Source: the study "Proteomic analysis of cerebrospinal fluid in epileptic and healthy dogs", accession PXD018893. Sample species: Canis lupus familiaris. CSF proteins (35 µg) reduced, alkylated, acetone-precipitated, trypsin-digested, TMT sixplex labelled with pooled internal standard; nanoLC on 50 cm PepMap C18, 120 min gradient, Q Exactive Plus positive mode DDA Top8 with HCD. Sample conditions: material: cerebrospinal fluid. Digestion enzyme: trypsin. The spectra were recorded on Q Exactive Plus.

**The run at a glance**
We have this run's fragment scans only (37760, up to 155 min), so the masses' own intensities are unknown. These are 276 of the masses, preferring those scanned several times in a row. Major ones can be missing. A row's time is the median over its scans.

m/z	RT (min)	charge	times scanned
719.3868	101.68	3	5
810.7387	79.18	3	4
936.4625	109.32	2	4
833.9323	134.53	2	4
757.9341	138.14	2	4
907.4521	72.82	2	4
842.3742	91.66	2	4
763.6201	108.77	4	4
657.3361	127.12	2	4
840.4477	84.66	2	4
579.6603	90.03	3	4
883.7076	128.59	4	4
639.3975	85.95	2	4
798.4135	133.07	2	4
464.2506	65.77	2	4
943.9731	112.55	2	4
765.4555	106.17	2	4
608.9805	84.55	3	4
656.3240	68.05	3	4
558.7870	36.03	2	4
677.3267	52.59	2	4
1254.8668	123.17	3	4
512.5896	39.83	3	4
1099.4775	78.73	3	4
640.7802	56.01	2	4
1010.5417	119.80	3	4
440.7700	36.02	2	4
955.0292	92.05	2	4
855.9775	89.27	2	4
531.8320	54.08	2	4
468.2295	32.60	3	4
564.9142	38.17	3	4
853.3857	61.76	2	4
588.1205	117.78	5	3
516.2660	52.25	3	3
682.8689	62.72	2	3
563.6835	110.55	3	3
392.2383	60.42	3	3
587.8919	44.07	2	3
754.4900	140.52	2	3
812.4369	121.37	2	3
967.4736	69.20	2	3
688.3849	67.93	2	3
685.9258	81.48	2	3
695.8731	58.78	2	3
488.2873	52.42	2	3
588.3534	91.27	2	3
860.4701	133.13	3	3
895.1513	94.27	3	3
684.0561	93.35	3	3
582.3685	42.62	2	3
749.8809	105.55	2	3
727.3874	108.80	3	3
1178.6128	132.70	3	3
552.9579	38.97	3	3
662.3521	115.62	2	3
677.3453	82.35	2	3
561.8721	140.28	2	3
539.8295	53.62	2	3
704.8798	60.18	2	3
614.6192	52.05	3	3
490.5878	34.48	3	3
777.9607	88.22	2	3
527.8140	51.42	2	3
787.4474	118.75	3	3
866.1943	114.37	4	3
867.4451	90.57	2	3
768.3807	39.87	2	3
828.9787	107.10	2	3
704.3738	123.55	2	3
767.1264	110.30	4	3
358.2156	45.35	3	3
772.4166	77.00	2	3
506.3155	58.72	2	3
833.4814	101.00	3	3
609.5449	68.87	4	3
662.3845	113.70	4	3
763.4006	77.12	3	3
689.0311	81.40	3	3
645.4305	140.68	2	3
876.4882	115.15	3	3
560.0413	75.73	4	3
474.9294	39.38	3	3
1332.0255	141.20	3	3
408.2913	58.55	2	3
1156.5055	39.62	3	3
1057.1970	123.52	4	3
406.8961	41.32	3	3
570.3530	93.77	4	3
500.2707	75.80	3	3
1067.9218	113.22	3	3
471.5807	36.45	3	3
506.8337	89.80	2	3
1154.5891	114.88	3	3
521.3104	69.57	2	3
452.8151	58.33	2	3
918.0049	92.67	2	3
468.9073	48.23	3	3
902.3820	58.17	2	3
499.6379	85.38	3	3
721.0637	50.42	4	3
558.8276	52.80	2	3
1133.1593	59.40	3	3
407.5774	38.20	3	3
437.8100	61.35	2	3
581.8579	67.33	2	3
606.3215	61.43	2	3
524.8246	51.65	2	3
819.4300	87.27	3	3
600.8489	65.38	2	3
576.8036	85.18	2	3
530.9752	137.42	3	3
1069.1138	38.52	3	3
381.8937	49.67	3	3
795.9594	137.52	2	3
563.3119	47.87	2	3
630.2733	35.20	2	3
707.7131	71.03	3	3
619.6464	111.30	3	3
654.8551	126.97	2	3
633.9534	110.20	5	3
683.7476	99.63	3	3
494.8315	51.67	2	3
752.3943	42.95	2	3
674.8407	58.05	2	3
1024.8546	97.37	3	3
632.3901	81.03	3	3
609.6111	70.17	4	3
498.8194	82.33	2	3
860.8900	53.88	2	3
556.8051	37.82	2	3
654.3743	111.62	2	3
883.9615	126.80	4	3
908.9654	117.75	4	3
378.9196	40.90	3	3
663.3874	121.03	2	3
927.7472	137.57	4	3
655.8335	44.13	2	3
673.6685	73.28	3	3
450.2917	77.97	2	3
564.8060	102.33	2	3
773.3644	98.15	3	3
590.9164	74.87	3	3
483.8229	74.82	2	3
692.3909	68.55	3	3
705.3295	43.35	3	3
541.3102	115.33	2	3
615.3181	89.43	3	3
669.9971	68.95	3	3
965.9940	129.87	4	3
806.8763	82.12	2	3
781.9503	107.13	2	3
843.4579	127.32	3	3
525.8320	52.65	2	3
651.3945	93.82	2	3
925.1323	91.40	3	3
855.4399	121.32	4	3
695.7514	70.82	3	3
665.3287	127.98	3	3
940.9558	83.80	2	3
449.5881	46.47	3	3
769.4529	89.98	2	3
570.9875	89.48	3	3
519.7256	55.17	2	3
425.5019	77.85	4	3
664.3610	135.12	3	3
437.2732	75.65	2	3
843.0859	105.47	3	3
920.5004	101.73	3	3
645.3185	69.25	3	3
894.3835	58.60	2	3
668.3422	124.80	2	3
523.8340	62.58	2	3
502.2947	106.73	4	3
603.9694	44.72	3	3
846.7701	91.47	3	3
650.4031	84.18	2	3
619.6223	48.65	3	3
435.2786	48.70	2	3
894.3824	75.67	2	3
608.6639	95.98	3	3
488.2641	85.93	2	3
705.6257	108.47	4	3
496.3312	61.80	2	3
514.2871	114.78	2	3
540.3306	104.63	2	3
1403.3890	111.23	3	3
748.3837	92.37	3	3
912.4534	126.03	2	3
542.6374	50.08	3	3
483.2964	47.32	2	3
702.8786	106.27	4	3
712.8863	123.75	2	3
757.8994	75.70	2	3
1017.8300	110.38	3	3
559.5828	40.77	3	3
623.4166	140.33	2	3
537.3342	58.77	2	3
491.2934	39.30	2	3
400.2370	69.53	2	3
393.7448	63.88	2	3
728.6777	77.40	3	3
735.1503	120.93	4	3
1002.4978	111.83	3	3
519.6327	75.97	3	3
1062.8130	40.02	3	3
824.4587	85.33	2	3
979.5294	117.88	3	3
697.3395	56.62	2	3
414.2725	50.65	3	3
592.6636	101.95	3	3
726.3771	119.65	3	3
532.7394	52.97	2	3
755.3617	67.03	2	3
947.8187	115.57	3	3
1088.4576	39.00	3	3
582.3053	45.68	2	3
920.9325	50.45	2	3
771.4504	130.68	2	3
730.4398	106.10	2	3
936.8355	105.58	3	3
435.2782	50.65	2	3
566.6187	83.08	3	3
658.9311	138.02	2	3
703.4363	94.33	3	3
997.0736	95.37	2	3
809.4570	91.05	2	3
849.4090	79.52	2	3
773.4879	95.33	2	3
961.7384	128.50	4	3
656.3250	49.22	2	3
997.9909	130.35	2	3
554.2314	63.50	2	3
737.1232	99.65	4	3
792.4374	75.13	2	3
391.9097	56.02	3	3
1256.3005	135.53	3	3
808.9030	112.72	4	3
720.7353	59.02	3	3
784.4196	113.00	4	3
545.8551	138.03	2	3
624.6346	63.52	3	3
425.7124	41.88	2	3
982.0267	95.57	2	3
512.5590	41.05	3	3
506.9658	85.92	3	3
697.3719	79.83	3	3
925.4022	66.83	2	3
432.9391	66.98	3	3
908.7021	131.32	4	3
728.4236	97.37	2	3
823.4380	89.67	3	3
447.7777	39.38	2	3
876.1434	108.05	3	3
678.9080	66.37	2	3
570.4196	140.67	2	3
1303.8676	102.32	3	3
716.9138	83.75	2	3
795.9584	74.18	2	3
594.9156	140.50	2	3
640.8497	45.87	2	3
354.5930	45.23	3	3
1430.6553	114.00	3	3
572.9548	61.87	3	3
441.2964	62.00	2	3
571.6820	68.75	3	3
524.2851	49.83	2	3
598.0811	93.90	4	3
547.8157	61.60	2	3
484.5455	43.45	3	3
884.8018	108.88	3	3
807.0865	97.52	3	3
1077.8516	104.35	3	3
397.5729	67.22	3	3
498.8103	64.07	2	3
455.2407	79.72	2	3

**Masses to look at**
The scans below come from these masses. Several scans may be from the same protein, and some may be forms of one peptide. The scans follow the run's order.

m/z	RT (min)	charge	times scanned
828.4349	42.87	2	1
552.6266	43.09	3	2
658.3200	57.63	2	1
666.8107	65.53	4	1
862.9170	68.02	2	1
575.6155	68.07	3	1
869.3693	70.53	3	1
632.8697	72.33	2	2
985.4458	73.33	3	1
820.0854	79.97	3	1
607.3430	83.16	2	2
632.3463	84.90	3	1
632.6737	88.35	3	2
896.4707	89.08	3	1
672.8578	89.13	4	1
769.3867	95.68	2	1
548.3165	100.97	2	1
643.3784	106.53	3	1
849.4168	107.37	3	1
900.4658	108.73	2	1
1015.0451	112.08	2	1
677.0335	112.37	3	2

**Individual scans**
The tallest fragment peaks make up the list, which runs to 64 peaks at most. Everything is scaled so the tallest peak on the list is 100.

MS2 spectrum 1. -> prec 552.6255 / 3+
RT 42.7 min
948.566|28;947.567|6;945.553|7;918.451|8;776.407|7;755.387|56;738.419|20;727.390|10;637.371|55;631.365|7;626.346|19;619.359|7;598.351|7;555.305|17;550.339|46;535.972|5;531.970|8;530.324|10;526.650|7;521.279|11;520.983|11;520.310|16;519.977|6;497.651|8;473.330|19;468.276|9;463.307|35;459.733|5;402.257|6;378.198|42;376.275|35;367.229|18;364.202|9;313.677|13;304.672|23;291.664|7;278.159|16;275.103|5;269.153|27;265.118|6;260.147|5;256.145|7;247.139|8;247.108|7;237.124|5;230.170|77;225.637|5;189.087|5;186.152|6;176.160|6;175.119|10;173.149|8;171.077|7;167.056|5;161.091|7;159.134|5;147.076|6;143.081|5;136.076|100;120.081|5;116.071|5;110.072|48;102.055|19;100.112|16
Peak labels: y1 = 376.28, y2 = 463.31, y3 = 550.34, y4 = 637.37, y5 = 738.42, b1 = 367.23, b2 = 468.28, b3 = 555.31, b3++ = 278.16, b4 = 626.35, b4++ = 313.68, b5 = 755.39, b5++ = 378.20, b6 = 918.45, b6++ = 459.73, y4-H2O = 619.36, b2-H2O++ = 225.64, b3-H2O++ = 269.15, b4-H2O++ = 304.67, a4 = 598.35, a5 = 727.39, internal-TS-CO = 161.09, internal-TS-H2O = 171.08, internal-TS = 189.09, internal-YT-CO = 237.12, internal-YT-H2O = 247.11, internal-YT = 265.12, immonium E = 102.06, immonium H = 110.07, immonium Y = 136.08, cleaved tag = 230.17
Match: (+229.16)-HTSAEYTSSSK(+229.16), 99%
From: Complement component C7 (C7, A0A8I3MQ72)

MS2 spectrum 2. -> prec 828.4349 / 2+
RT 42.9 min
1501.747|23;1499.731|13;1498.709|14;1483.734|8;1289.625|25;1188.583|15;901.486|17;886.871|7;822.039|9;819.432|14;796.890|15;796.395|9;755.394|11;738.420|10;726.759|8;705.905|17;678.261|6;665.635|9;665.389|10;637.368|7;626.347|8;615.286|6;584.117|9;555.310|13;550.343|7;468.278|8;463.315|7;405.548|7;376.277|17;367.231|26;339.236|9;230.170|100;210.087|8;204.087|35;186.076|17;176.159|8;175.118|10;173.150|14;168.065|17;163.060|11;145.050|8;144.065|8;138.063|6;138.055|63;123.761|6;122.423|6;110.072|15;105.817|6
The same neutral mass as scan 1, in a different charge state and at about the same time. Shared peaks include scan 1's b3, b4, b5, y1, y2, y3, y4 and y5.
Peak labels: y1 = 376.28, y2 = 463.32, y3 = 550.34, y4 = 637.37, y5 = 738.42, y6 = 901.49, y9 = 1188.58, y10 = 1289.63, b1 = 367.23, b2 = 468.28, b3 = 555.31, b4 = 626.35, b5 = 755.39, a1 = 339.24, precursor-H2O++ = 819.43, immonium H = 110.07, cleaved tag = 230.17
Match: (+229.16)-HTSAEYTSSSK(+229.16), 99%
From: Complement component C7 (C7, A0A8I3MQ72)

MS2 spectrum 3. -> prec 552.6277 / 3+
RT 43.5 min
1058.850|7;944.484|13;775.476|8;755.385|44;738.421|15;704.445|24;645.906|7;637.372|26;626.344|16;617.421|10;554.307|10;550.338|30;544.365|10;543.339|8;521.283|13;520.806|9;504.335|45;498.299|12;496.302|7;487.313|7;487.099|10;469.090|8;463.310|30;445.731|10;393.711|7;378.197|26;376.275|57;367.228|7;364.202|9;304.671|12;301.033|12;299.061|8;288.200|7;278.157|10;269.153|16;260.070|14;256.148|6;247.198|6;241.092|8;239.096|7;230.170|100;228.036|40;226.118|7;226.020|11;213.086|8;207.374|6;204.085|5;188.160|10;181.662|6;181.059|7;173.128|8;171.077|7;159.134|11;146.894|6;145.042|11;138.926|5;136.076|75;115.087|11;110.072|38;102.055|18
Same neutral mass as scan 2, in a different charge state. Recurring here: that scan's b1, b4, b5, y1, y2, y3, y4 and y5.
Peak labels: y1 = 376.28, y2 = 463.31, y3 = 550.34, y4 = 637.37, y5 = 738.42, b1 = 367.23, b3++ = 278.16, b4 = 626.34, b5 = 755.39, b5++ = 378.20, b3-H2O++ = 269.15, b4-H2O++ = 304.67, immonium E = 102.06, immonium H = 110.07, immonium Y = 136.08, cleaved tag = 230.17
Match: (+229.16)-HTSAEYTSSSK(+229.16), 99%
From: Complement component C7 (C7, A0A8I3MQ72)

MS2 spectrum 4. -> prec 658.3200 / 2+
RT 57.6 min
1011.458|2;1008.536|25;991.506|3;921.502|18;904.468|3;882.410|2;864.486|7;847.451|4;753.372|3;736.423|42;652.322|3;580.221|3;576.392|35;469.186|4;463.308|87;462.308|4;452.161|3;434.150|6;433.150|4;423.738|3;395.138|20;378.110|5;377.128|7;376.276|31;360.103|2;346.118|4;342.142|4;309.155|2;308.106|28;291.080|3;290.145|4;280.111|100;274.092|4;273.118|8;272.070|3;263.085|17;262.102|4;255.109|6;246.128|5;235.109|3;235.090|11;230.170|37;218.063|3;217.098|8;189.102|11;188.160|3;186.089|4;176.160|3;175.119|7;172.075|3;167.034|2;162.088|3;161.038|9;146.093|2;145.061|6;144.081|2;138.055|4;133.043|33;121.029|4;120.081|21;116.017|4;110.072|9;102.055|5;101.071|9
Peak labels: y1 = 376.28, y2 = 463.31, y3 = 576.39, y4 = 736.42, y5 = 864.49, y6 = 921.50, y7 = 1008.54, b2 = 308.11, b3 = 395.14, b4 = 452.16, b5 = 580.22, y5-NH3 = 847.45, y5-H2O++ = 423.74, y7-NH3 = 991.51, b3-H2O = 377.13, b4-H2O = 434.15, a1 = 133.04, a2 = 280.11, internal-SG = 145.06, internal-GQ = 186.09, internal-FS-H2O = 217.10, internal-FS = 235.11, internal-SGQ-H2O = 255.11, internal-SGQ = 273.12, internal-GQC(+57.02) = 346.12, internal-SGQC(+57.02) = 433.15, immonium Q = 101.07, immonium F = 120.08, cleaved tag = 230.17
Match: C(+57.02)FSGQC(+57.02)ISK(+229.16), 99%
From: Complement component C7 (C7, A0A8I3MQ72)

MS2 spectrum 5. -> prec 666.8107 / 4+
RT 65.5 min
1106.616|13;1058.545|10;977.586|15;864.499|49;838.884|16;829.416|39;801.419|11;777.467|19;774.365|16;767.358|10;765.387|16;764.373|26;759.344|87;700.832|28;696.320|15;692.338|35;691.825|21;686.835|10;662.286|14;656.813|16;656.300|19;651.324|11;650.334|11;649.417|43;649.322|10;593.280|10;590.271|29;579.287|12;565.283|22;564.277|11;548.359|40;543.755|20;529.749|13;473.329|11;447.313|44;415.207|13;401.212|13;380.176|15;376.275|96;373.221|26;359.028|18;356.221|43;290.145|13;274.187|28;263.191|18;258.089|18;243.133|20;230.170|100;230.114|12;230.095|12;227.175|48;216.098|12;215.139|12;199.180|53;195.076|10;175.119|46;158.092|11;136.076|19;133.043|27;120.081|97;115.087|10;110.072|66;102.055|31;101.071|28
Peak labels: y1 = 175.12, y3 = 373.22, y5 = 662.29, y6 = 759.34, y6++ = 380.18, y19+++ = 696.32, b6 = 829.42, b6++ = 415.21, b8++ = 543.76, b9++ = 593.28, b12++ = 700.83, b13++ = 774.37, b14++ = 838.88, y1-NH3 = 158.09, b11-H2O++ = 656.30, b12-H2O++ = 691.83, a6 = 801.42, internal-GSA = 216.10, immonium Q = 101.07, immonium E = 102.06, immonium H = 110.07, immonium F = 120.08, immonium C(cam) = 133.04, immonium Y = 136.08, cleaved tag = 230.17
Match: (+229.16)-GQYGGHPC(+57.02)VGSAFETQPC(+57.02)EPTR, 99%
From: Complement component C7 (C7, A0A8I3MQ72)

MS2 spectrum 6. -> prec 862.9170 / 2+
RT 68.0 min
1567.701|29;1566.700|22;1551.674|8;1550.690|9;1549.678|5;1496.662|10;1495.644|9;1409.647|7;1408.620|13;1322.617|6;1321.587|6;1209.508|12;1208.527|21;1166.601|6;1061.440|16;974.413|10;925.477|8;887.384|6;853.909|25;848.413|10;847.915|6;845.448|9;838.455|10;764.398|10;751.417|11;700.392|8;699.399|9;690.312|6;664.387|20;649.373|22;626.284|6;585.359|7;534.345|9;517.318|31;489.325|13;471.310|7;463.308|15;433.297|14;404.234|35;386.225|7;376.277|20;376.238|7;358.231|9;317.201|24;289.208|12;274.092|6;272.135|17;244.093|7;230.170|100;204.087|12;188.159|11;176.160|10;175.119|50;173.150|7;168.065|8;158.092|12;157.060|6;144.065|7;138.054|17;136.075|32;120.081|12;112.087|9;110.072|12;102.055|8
Peak labels: y1 = 175.12, y5 = 626.28, y8 = 887.38, y9 = 974.41, y10 = 1061.44, y11 = 1208.53, y12 = 1321.59, y13 = 1408.62, b1 = 317.20, b2 = 404.23, b3 = 517.32, b4 = 664.39, b5 = 751.42, b6 = 838.46, b7 = 925.48, b13 = 1550.69, y1-NH3 = 158.09, y2-NH3 = 272.14, b2-H2O = 386.23, a1 = 289.21, a2 = 376.24, a3 = 489.33, precursor-H2O++ = 853.91, immonium R-NH3 = 112.09, immonium F = 120.08, immonium Y = 136.08, cleaved tag = 230.17
Match: (+229.16)-SSLFSSSSSSSYNR, 99%
From: Complement component C7 (C7, A0A8I3MQ72)

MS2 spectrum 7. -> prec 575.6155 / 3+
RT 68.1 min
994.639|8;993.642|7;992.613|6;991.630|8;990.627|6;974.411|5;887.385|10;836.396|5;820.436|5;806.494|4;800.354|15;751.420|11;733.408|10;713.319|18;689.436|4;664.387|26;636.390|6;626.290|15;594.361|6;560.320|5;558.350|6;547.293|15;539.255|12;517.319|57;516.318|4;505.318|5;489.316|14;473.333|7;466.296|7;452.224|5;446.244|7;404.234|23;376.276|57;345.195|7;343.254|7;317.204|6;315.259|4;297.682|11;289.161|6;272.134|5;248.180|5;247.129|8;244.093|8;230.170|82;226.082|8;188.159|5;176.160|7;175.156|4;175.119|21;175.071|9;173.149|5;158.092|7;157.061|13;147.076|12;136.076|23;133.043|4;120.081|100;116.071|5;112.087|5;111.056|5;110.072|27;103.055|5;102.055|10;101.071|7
Same neutral mass as scan 6, at another charge and at about the same time. The peaks in common include that scan's b2, b3, b4, b5, y1, y5, y8 and y9.
Peak labels: y1 = 175.12, y2 = 289.16, y3 = 452.22, y4 = 539.26, y5 = 626.29, y6 = 713.32, y7 = 800.35, y8 = 887.39, y9 = 974.41, b1 = 317.20, b2 = 404.23, b3 = 517.32, b4 = 664.39, b5 = 751.42, y1-NH3 = 158.09, y2-NH3 = 272.13, b5-H2O = 733.41, b6-H2O = 820.44, a4 = 636.39, internal-SS-CO = 147.08, internal-SS-H2O = 157.06, internal-SS = 175.07, immonium R-NH3 = 112.09, immonium F = 120.08, immonium Y = 136.08, cleaved tag = 230.17
Match: (+229.16)-SSLFSSSSSSSYNR, 99%
From: Complement component C7 (C7, A0A8I3MQ72)

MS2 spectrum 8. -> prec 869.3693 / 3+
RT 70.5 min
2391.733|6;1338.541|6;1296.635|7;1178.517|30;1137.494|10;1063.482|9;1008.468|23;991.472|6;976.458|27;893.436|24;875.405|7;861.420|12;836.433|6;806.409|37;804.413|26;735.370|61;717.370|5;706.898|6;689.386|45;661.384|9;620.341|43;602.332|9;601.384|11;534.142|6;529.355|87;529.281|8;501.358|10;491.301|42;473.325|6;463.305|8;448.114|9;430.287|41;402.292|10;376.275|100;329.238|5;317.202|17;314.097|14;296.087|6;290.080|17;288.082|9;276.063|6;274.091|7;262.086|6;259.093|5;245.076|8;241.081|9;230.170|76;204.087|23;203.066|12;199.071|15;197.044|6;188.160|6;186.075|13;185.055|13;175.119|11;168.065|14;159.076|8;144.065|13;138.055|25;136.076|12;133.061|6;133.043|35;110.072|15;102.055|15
Peak labels: y1 = 376.28, y2 = 491.30, y3 = 620.34, y4 = 735.37, y5 = 806.41, y6 = 893.44, y7 = 1008.47, y8 = 1137.49, b1 = 317.20, b2 = 430.29, b3 = 529.36, b4 = 689.39, b5 = 804.41, b6 = 861.42, b7 = 976.46, b8 = 1063.48, b9 = 1178.52, b10 = 1338.54, y3-H2O = 602.33, y4-H2O = 717.37, a2 = 402.29, a3 = 501.36, a4 = 661.38, internal-SA = 159.08, internal-DS-H2O = 185.06, internal-DS = 203.07, internal-EE-H2O = 241.08, internal-ED = 245.08, internal-EE = 259.09, internal-C(+57.02)E-CO = 262.09, internal-C(+57.02)N(+0.98) = 276.06, internal-N(+0.98)GD = 288.08, internal-C(+57.02)E = 290.08, internal-C(+57.02)N(+0.98)GD = 448.11, immonium E = 102.06, immonium C(cam) = 133.04, cleaved tag = 230.17
Match: (+229.16)-SLVC(+57.02)N(+0.98)GDSDC(+57.02)EEDSADEDK(+229.16) with an M+2 precursor, 90%
From: Complement component C7 (C7, A0A8I3MQ72)

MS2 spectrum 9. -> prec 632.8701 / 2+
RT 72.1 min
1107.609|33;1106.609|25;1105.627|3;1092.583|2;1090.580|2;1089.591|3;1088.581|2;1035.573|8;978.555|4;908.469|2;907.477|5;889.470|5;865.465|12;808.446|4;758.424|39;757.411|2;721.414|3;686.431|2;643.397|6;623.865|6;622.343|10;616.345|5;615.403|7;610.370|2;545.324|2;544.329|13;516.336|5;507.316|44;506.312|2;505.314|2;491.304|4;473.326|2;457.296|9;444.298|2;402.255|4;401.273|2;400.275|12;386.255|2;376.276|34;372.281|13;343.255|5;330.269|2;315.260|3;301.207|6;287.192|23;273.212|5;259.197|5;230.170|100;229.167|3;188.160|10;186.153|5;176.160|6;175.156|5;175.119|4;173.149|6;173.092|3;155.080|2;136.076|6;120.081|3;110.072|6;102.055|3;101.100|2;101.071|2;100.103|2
Peak labels: y1 = 376.28, y2 = 507.32, y3 = 622.34, y4 = 721.41, y5 = 808.45, y6 = 865.47, y7 = 978.56, b1 = 287.19, b2 = 400.28, b3 = 457.30, b4 = 544.33, b5 = 643.40, b6 = 758.42, b7 = 889.47, a1 = 259.20, a2 = 372.28, a4 = 516.34, a5 = 615.40, precursor-H2O++ = 623.87, cleaved tag = 230.17
Match: (+229.16)-GLGSVDMK(+229.16), 99%
From: Complement component C7 (C7, A0A8I3MQ72)

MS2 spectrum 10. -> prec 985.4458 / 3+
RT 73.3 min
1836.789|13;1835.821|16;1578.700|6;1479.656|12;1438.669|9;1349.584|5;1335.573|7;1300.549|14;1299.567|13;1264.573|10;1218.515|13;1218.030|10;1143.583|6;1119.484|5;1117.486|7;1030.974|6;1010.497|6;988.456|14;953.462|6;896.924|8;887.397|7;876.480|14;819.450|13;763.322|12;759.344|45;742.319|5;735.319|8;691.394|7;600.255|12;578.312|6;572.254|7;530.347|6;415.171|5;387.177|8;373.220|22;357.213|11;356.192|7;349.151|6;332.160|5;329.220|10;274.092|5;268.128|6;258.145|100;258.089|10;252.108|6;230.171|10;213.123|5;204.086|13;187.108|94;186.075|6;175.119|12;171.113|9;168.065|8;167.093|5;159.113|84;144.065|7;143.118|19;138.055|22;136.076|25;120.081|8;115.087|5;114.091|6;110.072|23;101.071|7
Relative to scan 5, this peptide measures about 290.10 Da heavier. The peaks in common include that scan's y1, y3 and y6.
Peak labels: y1 = 175.12, y3 = 373.22, y6 = 759.34, y7 = 887.40, y8 = 988.46, y9 = 1117.49, y10 = 1264.57, y11 = 1335.57, y13 = 1479.66, y14 = 1578.70, y16 = 1835.82, y22++ = 1218.03, y23++ = 1299.57, b2 = 187.11, b3 = 258.15, b4 = 357.21, y3-NH3 = 356.19, y6-NH3 = 742.32, b23-NH3++ = 1218.52, a2 = 159.11, a4 = 329.22, internal-VA-CO = 143.12, internal-VA = 171.11, internal-GGH = 252.11, internal-PC(+57.02) = 258.09, internal-YGQ = 349.15, internal-YGGH = 415.17, immonium Q = 101.07, immonium H = 110.07, immonium F = 120.08, immonium Y = 136.08
Match: SVAVYGQYGGHPC(+57.02)VGSAFETQPC(+57.02)EPTR, 99%
From: Complement component C7 (C7, A0A8I3MQ72)

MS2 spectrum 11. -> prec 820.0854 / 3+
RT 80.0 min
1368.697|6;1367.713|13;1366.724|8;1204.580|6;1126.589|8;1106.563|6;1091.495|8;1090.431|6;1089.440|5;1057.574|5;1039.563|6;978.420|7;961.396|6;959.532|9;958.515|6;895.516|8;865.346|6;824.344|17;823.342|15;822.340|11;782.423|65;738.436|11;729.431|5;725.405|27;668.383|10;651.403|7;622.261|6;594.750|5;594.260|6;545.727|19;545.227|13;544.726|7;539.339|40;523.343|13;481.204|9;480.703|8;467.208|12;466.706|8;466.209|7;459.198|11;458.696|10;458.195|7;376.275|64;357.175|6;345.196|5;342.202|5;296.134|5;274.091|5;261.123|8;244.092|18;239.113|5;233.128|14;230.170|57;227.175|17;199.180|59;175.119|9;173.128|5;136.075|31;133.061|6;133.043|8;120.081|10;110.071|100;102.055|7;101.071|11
Peak labels: y1 = 376.28, y2 = 539.34, y3 = 668.38, y4 = 725.41, y5 = 782.42, y6 = 895.52, y8 = 1039.56, y9 = 1126.59, y11 = 1367.71, b2 = 227.18, b3 = 342.20, b10 = 1204.58, a2 = 199.18, internal-TH = 239.11, internal-DQ = 244.09, internal-GTH = 296.13, internal-IDQ = 357.18, internal-YGTH = 459.20, immonium Q = 101.07, immonium E = 102.06, immonium H = 110.07, immonium Y = 136.08, cleaved tag = 230.17
Match: LIDQYGTHYLQSGSLGGEYK(+229.16), 99%
From: Complement component C7 (C7, A0A8I3MQ72)

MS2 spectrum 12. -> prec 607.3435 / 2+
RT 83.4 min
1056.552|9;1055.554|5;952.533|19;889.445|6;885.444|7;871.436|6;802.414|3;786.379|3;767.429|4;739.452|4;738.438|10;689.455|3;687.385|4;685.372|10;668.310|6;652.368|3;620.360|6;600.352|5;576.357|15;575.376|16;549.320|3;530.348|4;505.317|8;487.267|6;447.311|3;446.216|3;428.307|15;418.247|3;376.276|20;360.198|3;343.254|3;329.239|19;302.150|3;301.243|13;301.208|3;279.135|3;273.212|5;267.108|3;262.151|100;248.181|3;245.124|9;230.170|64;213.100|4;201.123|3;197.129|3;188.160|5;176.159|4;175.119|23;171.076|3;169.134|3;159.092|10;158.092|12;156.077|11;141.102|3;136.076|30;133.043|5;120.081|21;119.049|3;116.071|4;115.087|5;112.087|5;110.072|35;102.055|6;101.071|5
Peak labels: y1 = 175.12, y2 = 262.15, y6 = 786.38, y7 = 885.44, b1 = 329.24, b2 = 428.31, b3 = 575.38, b4 = 738.44, b6 = 952.53, y1-NH3 = 158.09, y2-NH3 = 245.12, a1 = 301.24, immonium R-NH3 = 112.09, immonium F = 120.08, immonium Y = 136.08, cleaved tag = 230.17
Match: (+229.16)-VVFYVDSR, 99%
From: Complement component C7 (C7, A0A8I3MQ72)

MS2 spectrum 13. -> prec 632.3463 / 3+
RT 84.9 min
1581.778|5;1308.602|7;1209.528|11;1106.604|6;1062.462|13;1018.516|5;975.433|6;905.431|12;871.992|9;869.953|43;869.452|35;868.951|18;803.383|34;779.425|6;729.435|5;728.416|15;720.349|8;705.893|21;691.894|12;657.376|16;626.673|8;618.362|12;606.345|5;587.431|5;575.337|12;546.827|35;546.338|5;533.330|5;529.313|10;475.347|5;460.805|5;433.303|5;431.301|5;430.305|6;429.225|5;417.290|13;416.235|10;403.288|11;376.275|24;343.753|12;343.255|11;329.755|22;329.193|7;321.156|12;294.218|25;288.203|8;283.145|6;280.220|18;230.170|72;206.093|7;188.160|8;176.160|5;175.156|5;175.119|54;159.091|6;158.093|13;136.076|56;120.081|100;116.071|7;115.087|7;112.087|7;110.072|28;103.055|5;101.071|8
Peak labels: y1 = 175.12, y6 = 803.38, y8 = 975.43, y9 = 1062.46, y10 = 1209.53, y11 = 1308.60, b1 = 587.43, b1++ = 294.22, b2++ = 343.75, b3++ = 417.29, b4++ = 460.81, b6++ = 546.83, b7++ = 575.34, b9++ = 705.89, b10++ = 779.43, y1-NH3 = 158.09, y2-NH3 = 321.16, precursor-NH3+++ = 626.67, immonium R-NH3 = 112.09, immonium F = 120.08, immonium Y = 136.08, cleaved tag = 230.17
Match: (+229.16)-K(+229.16)VFSGDGNFFYR, 99%
From: Complement component C7 (C7, A0A8I3MQ72)

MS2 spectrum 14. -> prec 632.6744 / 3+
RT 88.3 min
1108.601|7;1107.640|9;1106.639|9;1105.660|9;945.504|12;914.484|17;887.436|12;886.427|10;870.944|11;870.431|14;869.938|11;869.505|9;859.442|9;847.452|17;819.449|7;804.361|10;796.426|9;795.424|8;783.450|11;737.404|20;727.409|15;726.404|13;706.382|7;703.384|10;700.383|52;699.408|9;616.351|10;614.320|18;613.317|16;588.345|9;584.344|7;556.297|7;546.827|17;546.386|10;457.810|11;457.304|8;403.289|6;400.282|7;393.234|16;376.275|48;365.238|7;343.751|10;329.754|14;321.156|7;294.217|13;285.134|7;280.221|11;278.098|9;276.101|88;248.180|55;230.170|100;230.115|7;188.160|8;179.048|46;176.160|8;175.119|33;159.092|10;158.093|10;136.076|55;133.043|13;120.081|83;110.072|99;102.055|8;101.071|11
Peak labels: y1 = 175.12, y6 = 804.36, b1++ = 294.22, b2++ = 343.75, b6++ = 546.83, b9++ = 706.38, y1-NH3 = 158.09, y2-NH3 = 321.16, immonium F = 120.08, immonium Y = 136.08, cleaved tag = 230.17
Match: (+229.16)-K(+229.16)VFSGDGN(+0.98)FFYR, 35%
From: Complement component C7 (C7, A0A8I3MQ72), if the peptide is right

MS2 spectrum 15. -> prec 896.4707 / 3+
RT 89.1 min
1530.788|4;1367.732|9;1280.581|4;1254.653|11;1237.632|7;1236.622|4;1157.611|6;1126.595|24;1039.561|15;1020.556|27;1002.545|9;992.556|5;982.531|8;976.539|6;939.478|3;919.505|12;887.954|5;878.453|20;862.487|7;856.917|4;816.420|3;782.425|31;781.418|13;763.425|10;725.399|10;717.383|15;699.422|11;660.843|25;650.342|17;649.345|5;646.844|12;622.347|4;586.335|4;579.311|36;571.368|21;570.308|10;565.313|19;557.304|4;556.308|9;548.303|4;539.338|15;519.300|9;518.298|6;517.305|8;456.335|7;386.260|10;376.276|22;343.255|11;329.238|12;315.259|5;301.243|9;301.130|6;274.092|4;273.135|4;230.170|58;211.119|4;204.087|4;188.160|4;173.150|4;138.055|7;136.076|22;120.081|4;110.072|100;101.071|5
Compared with scan 11, this peptide measures about 229.16 Da heavier. The peaks in common include that scan's y1, y2, y4, y5, y8, y9 and y11. Moved by the same mass: scan 11's b2 to 456.34, b3 to 571.37.
Peak labels: y1 = 376.28, y2 = 539.34, y4 = 725.40, y5 = 782.43, y7 = 982.53, y8 = 1039.56, y9 = 1126.60, y10 = 1254.65, y11 = 1367.73, y12 = 1530.79, b1 = 343.26, b2 = 456.34, b3 = 571.37, b4 = 699.42, b5 = 862.49, b6 = 919.51, b7 = 1020.56, b8 = 1157.61, b8++ = 579.31, b9++ = 660.84, b10++ = 717.38, b11++ = 781.42, y10-NH3 = 1237.63, b7-H2O = 1002.55, b8-H2O++ = 570.31, b12-NH3++ = 816.42, b14-H2O++ = 887.95, a1 = 315.26, a7 = 992.56, internal-HY-CO = 273.14, internal-HY = 301.13, immonium Q = 101.07, immonium H = 110.07, immonium Y = 136.08, cleaved tag = 230.17
Match: (+229.16)-LIDQYGTHYLQSGSLGGEYK(+229.16), 99%
From: Complement component C7 (C7, A0A8I3MQ72)

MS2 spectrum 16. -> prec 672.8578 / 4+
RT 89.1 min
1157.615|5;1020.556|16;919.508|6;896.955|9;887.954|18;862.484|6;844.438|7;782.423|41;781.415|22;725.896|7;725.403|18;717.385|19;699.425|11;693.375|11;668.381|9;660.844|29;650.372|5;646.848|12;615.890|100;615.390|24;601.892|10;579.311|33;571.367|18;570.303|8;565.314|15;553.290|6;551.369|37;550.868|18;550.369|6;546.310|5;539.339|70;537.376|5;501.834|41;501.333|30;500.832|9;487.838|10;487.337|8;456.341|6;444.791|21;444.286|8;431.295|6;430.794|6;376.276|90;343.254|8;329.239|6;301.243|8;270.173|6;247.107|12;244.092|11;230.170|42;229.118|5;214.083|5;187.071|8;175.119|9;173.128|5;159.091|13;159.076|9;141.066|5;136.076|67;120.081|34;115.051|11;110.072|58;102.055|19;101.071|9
Peak labels: y1 = 376.28, y2 = 539.34, y2++ = 270.17, y3 = 668.38, y4 = 725.40, y5 = 782.42, b1 = 343.25, b2 = 456.34, b3 = 571.37, b4 = 699.43, b5 = 862.48, b6 = 919.51, b7 = 1020.56, b8 = 1157.62, b8++ = 579.31, b9++ = 660.84, b10++ = 717.39, b11++ = 781.42, b14++ = 896.96, y3-H2O = 650.37, b8-H2O++ = 570.30, b13-H2O++ = 844.44, b14-H2O++ = 887.95, internal-GG = 115.05, internal-GT-H2O = 141.07, internal-GT = 159.08, internal-GE = 187.07, internal-ID = 229.12, internal-DQ = 244.09, immonium Q = 101.07, immonium E = 102.06, immonium H = 110.07, immonium Y = 136.08, cleaved tag = 230.17
Match: (+229.16)-LIDQYGTHYLQSGSLGGEYK(+229.16) with an M+1 precursor, 99%
From: Complement component C7 (C7, A0A8I3MQ72)

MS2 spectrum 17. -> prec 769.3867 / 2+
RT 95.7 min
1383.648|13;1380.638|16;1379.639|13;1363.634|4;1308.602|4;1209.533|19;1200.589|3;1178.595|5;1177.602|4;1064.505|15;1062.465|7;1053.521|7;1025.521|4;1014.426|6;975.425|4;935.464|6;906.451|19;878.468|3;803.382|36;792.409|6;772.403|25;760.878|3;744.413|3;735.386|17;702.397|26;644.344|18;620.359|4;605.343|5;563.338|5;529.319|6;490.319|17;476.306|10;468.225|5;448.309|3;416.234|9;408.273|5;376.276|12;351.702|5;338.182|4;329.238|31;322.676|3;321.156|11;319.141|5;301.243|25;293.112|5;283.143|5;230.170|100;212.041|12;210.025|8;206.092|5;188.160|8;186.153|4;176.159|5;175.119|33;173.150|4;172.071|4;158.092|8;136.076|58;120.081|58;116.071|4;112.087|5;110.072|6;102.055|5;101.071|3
Relative to scan 13, the neutral mass is about 357.26 Da lighter. Recurring here: scan 13's y1, y6, y8, y9 and y10.
Peak labels: y1 = 175.12, y2 = 338.18, y6 = 803.38, y8 = 975.43, y9 = 1062.47, y10 = 1209.53, b1 = 329.24, b2 = 476.31, b3 = 563.34, b4 = 620.36, b5 = 735.39, b6 = 792.41, b7 = 906.45, b8 = 1053.52, b9 = 1200.59, y1-NH3 = 158.09, y2-NH3 = 321.16, y3-NH3 = 468.23, a1 = 301.24, a2 = 448.31, a8 = 1025.52, precursor-NH3++ = 760.88, internal-GN = 172.07, internal-GNF = 319.14, immonium R-NH3 = 112.09, immonium F = 120.08, immonium Y = 136.08, cleaved tag = 230.17
Match: (+229.16)-VFSGDGNFFYR, 99%
From: Complement component C7 (C7, A0A8I3MQ72)

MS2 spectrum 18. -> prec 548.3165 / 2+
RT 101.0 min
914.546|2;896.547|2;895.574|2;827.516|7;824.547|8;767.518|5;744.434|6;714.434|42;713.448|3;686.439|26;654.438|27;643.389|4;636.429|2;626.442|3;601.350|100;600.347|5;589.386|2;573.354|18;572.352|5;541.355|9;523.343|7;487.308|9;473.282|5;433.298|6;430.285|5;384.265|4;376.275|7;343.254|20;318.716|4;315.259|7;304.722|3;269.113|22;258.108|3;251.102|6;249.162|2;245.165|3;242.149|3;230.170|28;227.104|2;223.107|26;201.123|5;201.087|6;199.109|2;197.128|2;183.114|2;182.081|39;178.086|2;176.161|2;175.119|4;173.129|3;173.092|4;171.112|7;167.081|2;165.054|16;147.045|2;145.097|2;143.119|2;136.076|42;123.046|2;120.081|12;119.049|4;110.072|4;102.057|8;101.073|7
Peak labels: y1 = 182.08, y2 = 269.11, b1 = 343.25, b2 = 430.29, b3 = 487.31, b4 = 601.35, b5 = 714.43, b6 = 827.52, b7 = 914.55, y2-H2O = 251.10, b7-H2O = 896.55, a1 = 315.26, a4 = 573.35, a5 = 686.44, internal-LS-CO = 173.13, internal-LS-H2O = 183.11, internal-LS = 201.12, immonium Y = 136.08, cleaved tag = 230.17
Match: (+229.16)-LSGNILSY, 99%
From: Complement component C7 (C7, A0A8I3MQ72)

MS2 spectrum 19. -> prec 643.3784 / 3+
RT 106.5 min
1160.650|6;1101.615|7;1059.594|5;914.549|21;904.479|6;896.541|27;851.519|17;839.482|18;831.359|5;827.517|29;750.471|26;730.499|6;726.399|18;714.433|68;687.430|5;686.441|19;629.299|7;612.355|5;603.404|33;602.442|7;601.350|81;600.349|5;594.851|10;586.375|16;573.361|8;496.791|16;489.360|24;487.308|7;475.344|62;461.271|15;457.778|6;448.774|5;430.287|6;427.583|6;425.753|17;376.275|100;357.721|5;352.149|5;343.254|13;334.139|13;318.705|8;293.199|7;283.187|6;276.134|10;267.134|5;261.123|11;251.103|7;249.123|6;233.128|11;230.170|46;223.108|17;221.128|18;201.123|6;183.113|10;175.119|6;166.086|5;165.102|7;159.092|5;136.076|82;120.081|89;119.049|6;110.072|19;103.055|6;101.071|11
Compared with scan 18, the neutral mass is about 832.49 Da heavier. Recurring here: scan 18's b1, b2, b3, b4, b5, b6 and b7. Moved by the same mass: that scan's y2 to 1101.62 (y7 here).
Peak labels: y1 = 376.28, y2 = 475.34, y3 = 603.40, y4 = 750.47, y5 = 851.52, y7 = 1101.62, b1 = 343.25, b2 = 430.29, b3 = 487.31, b4 = 601.35, b5 = 714.43, b6 = 827.52, b7 = 914.55, y3-NH3 = 586.38, b7-H2O = 896.54, b8-H2O = 1059.59, b9-H2O = 1160.65, a5 = 686.44, internal-LS-H2O = 183.11, internal-LS = 201.12, internal-TF-CO = 221.13, internal-SY-CO = 223.11, internal-TF = 249.12, internal-SY = 251.10, internal-FQ = 276.13, internal-SYT-H2O = 334.14, internal-SYT = 352.15, immonium Q = 101.07, immonium F = 120.08, immonium Y = 136.08, cleaved tag = 230.17
Match: (+229.16)-LSGNILSYTFQVK(+229.16), 99%
From: Complement component C7 (C7, A0A8I3MQ72)
Further peaks fit a co-eluting peptide: (+229.16)-IGPDNLPYVQILK(+229.16) [z=3] - y2 = 489.36, y3 = 602.44, b4 = 612.36, b5 = 726.40, y4 = 730.50, b6 = 839.48

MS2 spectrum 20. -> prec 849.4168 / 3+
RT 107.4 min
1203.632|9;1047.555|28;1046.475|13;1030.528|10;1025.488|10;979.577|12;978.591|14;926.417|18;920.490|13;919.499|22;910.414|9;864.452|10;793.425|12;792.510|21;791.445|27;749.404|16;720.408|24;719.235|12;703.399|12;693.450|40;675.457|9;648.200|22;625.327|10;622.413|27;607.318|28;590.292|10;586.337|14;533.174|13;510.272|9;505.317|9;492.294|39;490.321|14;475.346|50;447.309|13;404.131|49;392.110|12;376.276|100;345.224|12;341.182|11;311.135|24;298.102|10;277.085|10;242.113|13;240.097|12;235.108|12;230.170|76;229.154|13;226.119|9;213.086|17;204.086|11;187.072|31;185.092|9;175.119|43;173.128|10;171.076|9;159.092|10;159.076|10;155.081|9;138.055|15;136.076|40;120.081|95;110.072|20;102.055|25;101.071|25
Peak labels: nothing assigned
Match: no peptide assigned

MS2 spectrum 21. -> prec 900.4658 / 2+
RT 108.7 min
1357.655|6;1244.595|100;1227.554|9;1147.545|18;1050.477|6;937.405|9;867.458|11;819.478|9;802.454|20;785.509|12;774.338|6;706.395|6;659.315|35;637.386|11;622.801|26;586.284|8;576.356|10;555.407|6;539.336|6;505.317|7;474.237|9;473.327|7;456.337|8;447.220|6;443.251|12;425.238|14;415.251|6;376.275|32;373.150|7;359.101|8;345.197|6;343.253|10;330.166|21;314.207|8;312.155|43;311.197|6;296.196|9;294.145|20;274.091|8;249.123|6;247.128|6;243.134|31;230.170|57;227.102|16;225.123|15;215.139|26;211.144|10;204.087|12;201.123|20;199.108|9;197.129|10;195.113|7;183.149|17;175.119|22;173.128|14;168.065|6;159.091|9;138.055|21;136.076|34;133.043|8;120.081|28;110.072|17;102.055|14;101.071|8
Peak labels: y1 = 175.12, y5 = 659.32, y6 = 774.34, y7 = 937.41, y9 = 1147.55, y10 = 1244.60, y10++ = 622.80, b2 = 243.13, b3 = 330.17, b4 = 443.25, b2-H2O = 225.12, b3-H2O = 312.16, b4-H2O = 425.24, a1 = 102.06, a2 = 215.14, internal-LS-CO = 173.13, internal-LP-CO = 183.15, internal-PP = 195.11, internal-LS = 201.12, internal-LP = 211.14, internal-LSL-H2O = 296.20, internal-LSL = 314.21, internal-PPLYD = 586.28, immonium Y = 136.08
Match: ELSLLPPLYDYSAYR, 99%
From: Complement component C7 (C7, A0A8I3MQ72)

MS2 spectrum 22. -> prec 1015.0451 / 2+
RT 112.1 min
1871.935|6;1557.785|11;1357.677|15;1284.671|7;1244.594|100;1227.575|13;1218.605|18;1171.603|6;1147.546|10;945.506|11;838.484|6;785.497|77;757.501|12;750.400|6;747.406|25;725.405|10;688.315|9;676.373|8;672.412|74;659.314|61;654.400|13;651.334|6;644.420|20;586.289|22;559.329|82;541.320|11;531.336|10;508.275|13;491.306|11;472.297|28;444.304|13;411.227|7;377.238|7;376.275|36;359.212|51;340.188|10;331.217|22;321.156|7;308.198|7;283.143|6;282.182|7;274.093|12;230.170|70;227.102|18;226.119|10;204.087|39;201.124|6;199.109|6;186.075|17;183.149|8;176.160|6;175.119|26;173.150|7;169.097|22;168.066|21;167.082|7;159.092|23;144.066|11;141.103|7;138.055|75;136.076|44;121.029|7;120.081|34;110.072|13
Relative to scan 21, this peptide measures about 229.16 Da heavier. The peaks in common include scan 21's y1, y5, y9 and y10. Shifted by that mass: that scan's b2 to 472.30, b3 to 559.33, b4 to 672.41.
Peak labels: y1 = 175.12, y5 = 659.31, y9 = 1147.55, y10 = 1244.59, y11 = 1357.68, y13 = 1557.79, b1 = 359.21, b2 = 472.30, b3 = 559.33, b4 = 672.41, b5 = 785.50, y2-NH3 = 321.16, y10-NH3 = 1227.58, b3-H2O = 541.32, b4-H2O = 654.40, a1 = 331.22, a2 = 444.30, a3 = 531.34, a4 = 644.42, a5 = 757.50, internal-LS = 201.12, internal-LPP = 308.20, internal-PPLYD = 586.29, immonium Y = 136.08, cleaved tag = 230.17
Match: (+229.16)-ELSLLPPLYDYSAYR, 99%
From: Complement component C7 (C7, A0A8I3MQ72)

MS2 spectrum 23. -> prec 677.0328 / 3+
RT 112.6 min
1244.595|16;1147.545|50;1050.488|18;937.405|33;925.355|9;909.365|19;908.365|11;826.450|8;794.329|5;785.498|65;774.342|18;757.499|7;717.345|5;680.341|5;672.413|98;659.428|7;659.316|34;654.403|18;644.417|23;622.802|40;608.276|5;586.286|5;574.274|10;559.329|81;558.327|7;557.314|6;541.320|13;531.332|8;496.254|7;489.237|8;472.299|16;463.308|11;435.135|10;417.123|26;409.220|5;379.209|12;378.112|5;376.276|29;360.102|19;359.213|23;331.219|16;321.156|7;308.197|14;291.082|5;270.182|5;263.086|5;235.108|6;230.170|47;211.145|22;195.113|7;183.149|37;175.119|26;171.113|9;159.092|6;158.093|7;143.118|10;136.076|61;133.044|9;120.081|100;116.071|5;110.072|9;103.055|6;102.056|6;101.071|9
Same neutral mass as scan 22, in a different charge state. Recurring here: that scan's b2, b3, b4, b5, y1, y5, y9 and y10.
Peak labels: y1 = 175.12, y3 = 409.22, y4 = 496.25, y5 = 659.32, y6 = 774.34, y7 = 937.41, y8 = 1050.49, y9 = 1147.55, y9++ = 574.27, y10 = 1244.60, y10++ = 622.80, b1 = 359.21, b2 = 472.30, b3 = 559.33, b4 = 672.41, b5 = 785.50, y1-NH3 = 158.09, y2-NH3 = 321.16, b3-H2O = 541.32, b4-H2O = 654.40, a1 = 331.22, a3 = 531.33, a4 = 644.42, a5 = 757.50, internal-LP-CO = 183.15, internal-PP = 195.11, internal-LP = 211.15, internal-AY = 235.11, internal-LPP = 308.20, internal-PLYD = 489.24, internal-PPLYD = 586.29, immonium E = 102.06, immonium Y = 136.08, cleaved tag = 230.17
Match: (+229.16)-ELSLLPPLYDYSAYR, 99%
From: Complement component C7 (C7, A0A8I3MQ72)

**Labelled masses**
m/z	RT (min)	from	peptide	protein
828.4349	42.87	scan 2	(+229.16)-HTSAEYTSSSK(+229.16)	Complement component C7 (A0A8I3MQ72)
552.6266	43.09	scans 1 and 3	(+229.16)-HTSAEYTSSSK(+229.16)	Complement component C7 (A0A8I3MQ72)
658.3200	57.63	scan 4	C(+57.02)FSGQC(+57.02)ISK(+229.16)	Complement component C7 (A0A8I3MQ72)
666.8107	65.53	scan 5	(+229.16)-GQYGGHPC(+57.02)VGSAFETQPC(+57.02)EPTR	Complement component C7 (A0A8I3MQ72)
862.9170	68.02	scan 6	(+229.16)-SSLFSSSSSSSYNR	Complement component C7 (A0A8I3MQ72)
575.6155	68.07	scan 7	(+229.16)-SSLFSSSSSSSYNR	Complement component C7 (A0A8I3MQ72)
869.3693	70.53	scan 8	(+229.16)-SLVC(+57.02)N(+0.98)GDSDC(+57.02)EEDSADEDK(+229.16) with an M+2 precursor	Complement component C7 (A0A8I3MQ72)
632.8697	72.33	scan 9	(+229.16)-GLGSVDMK(+229.16)	Complement component C7 (A0A8I3MQ72)
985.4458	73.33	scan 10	SVAVYGQYGGHPC(+57.02)VGSAFETQPC(+57.02)EPTR	Complement component C7 (A0A8I3MQ72)
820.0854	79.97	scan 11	LIDQYGTHYLQSGSLGGEYK(+229.16)	Complement component C7 (A0A8I3MQ72)
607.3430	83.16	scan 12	(+229.16)-VVFYVDSR	Complement component C7 (A0A8I3MQ72)
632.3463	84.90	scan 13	(+229.16)-K(+229.16)VFSGDGNFFYR	Complement component C7 (A0A8I3MQ72)
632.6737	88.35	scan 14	(+229.16)-K(+229.16)VFSGDGN(+0.98)FFYR (only a guess)	Complement component C7 (A0A8I3MQ72), if the peptide is right
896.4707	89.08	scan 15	(+229.16)-LIDQYGTHYLQSGSLGGEYK(+229.16)	Complement component C7 (A0A8I3MQ72)
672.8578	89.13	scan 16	(+229.16)-LIDQYGTHYLQSGSLGGEYK(+229.16) with an M+1 precursor	Complement component C7 (A0A8I3MQ72)
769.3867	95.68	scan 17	(+229.16)-VFSGDGNFFYR	Complement component C7 (A0A8I3MQ72)
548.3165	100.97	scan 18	(+229.16)-LSGNILSY	Complement component C7 (A0A8I3MQ72)
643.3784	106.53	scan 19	(+229.16)-LSGNILSYTFQVK(+229.16)	Complement component C7 (A0A8I3MQ72)
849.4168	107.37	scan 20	unassigned	-
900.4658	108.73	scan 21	ELSLLPPLYDYSAYR	Complement component C7 (A0A8I3MQ72)
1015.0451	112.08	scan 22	(+229.16)-ELSLLPPLYDYSAYR	Complement component C7 (A0A8I3MQ72)
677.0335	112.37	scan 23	(+229.16)-ELSLLPPLYDYSAYR	Complement component C7 (A0A8I3MQ72)

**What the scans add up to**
- Scans 1, 2, 3, 4, 5, 6, 7, 8, 9, 10, 11, 12, 13, 15, 16, 17, 18, 19, 21, 22 and 23: 14 peptides of Complement component C7 (C7, A0A8I3MQ72). These scans cover residues 51-77, 91-118, 167-191, 210-220, 222-235, 279-293, 295-322 and 328-335 of its 863 residues. Scan 14 may belong here too.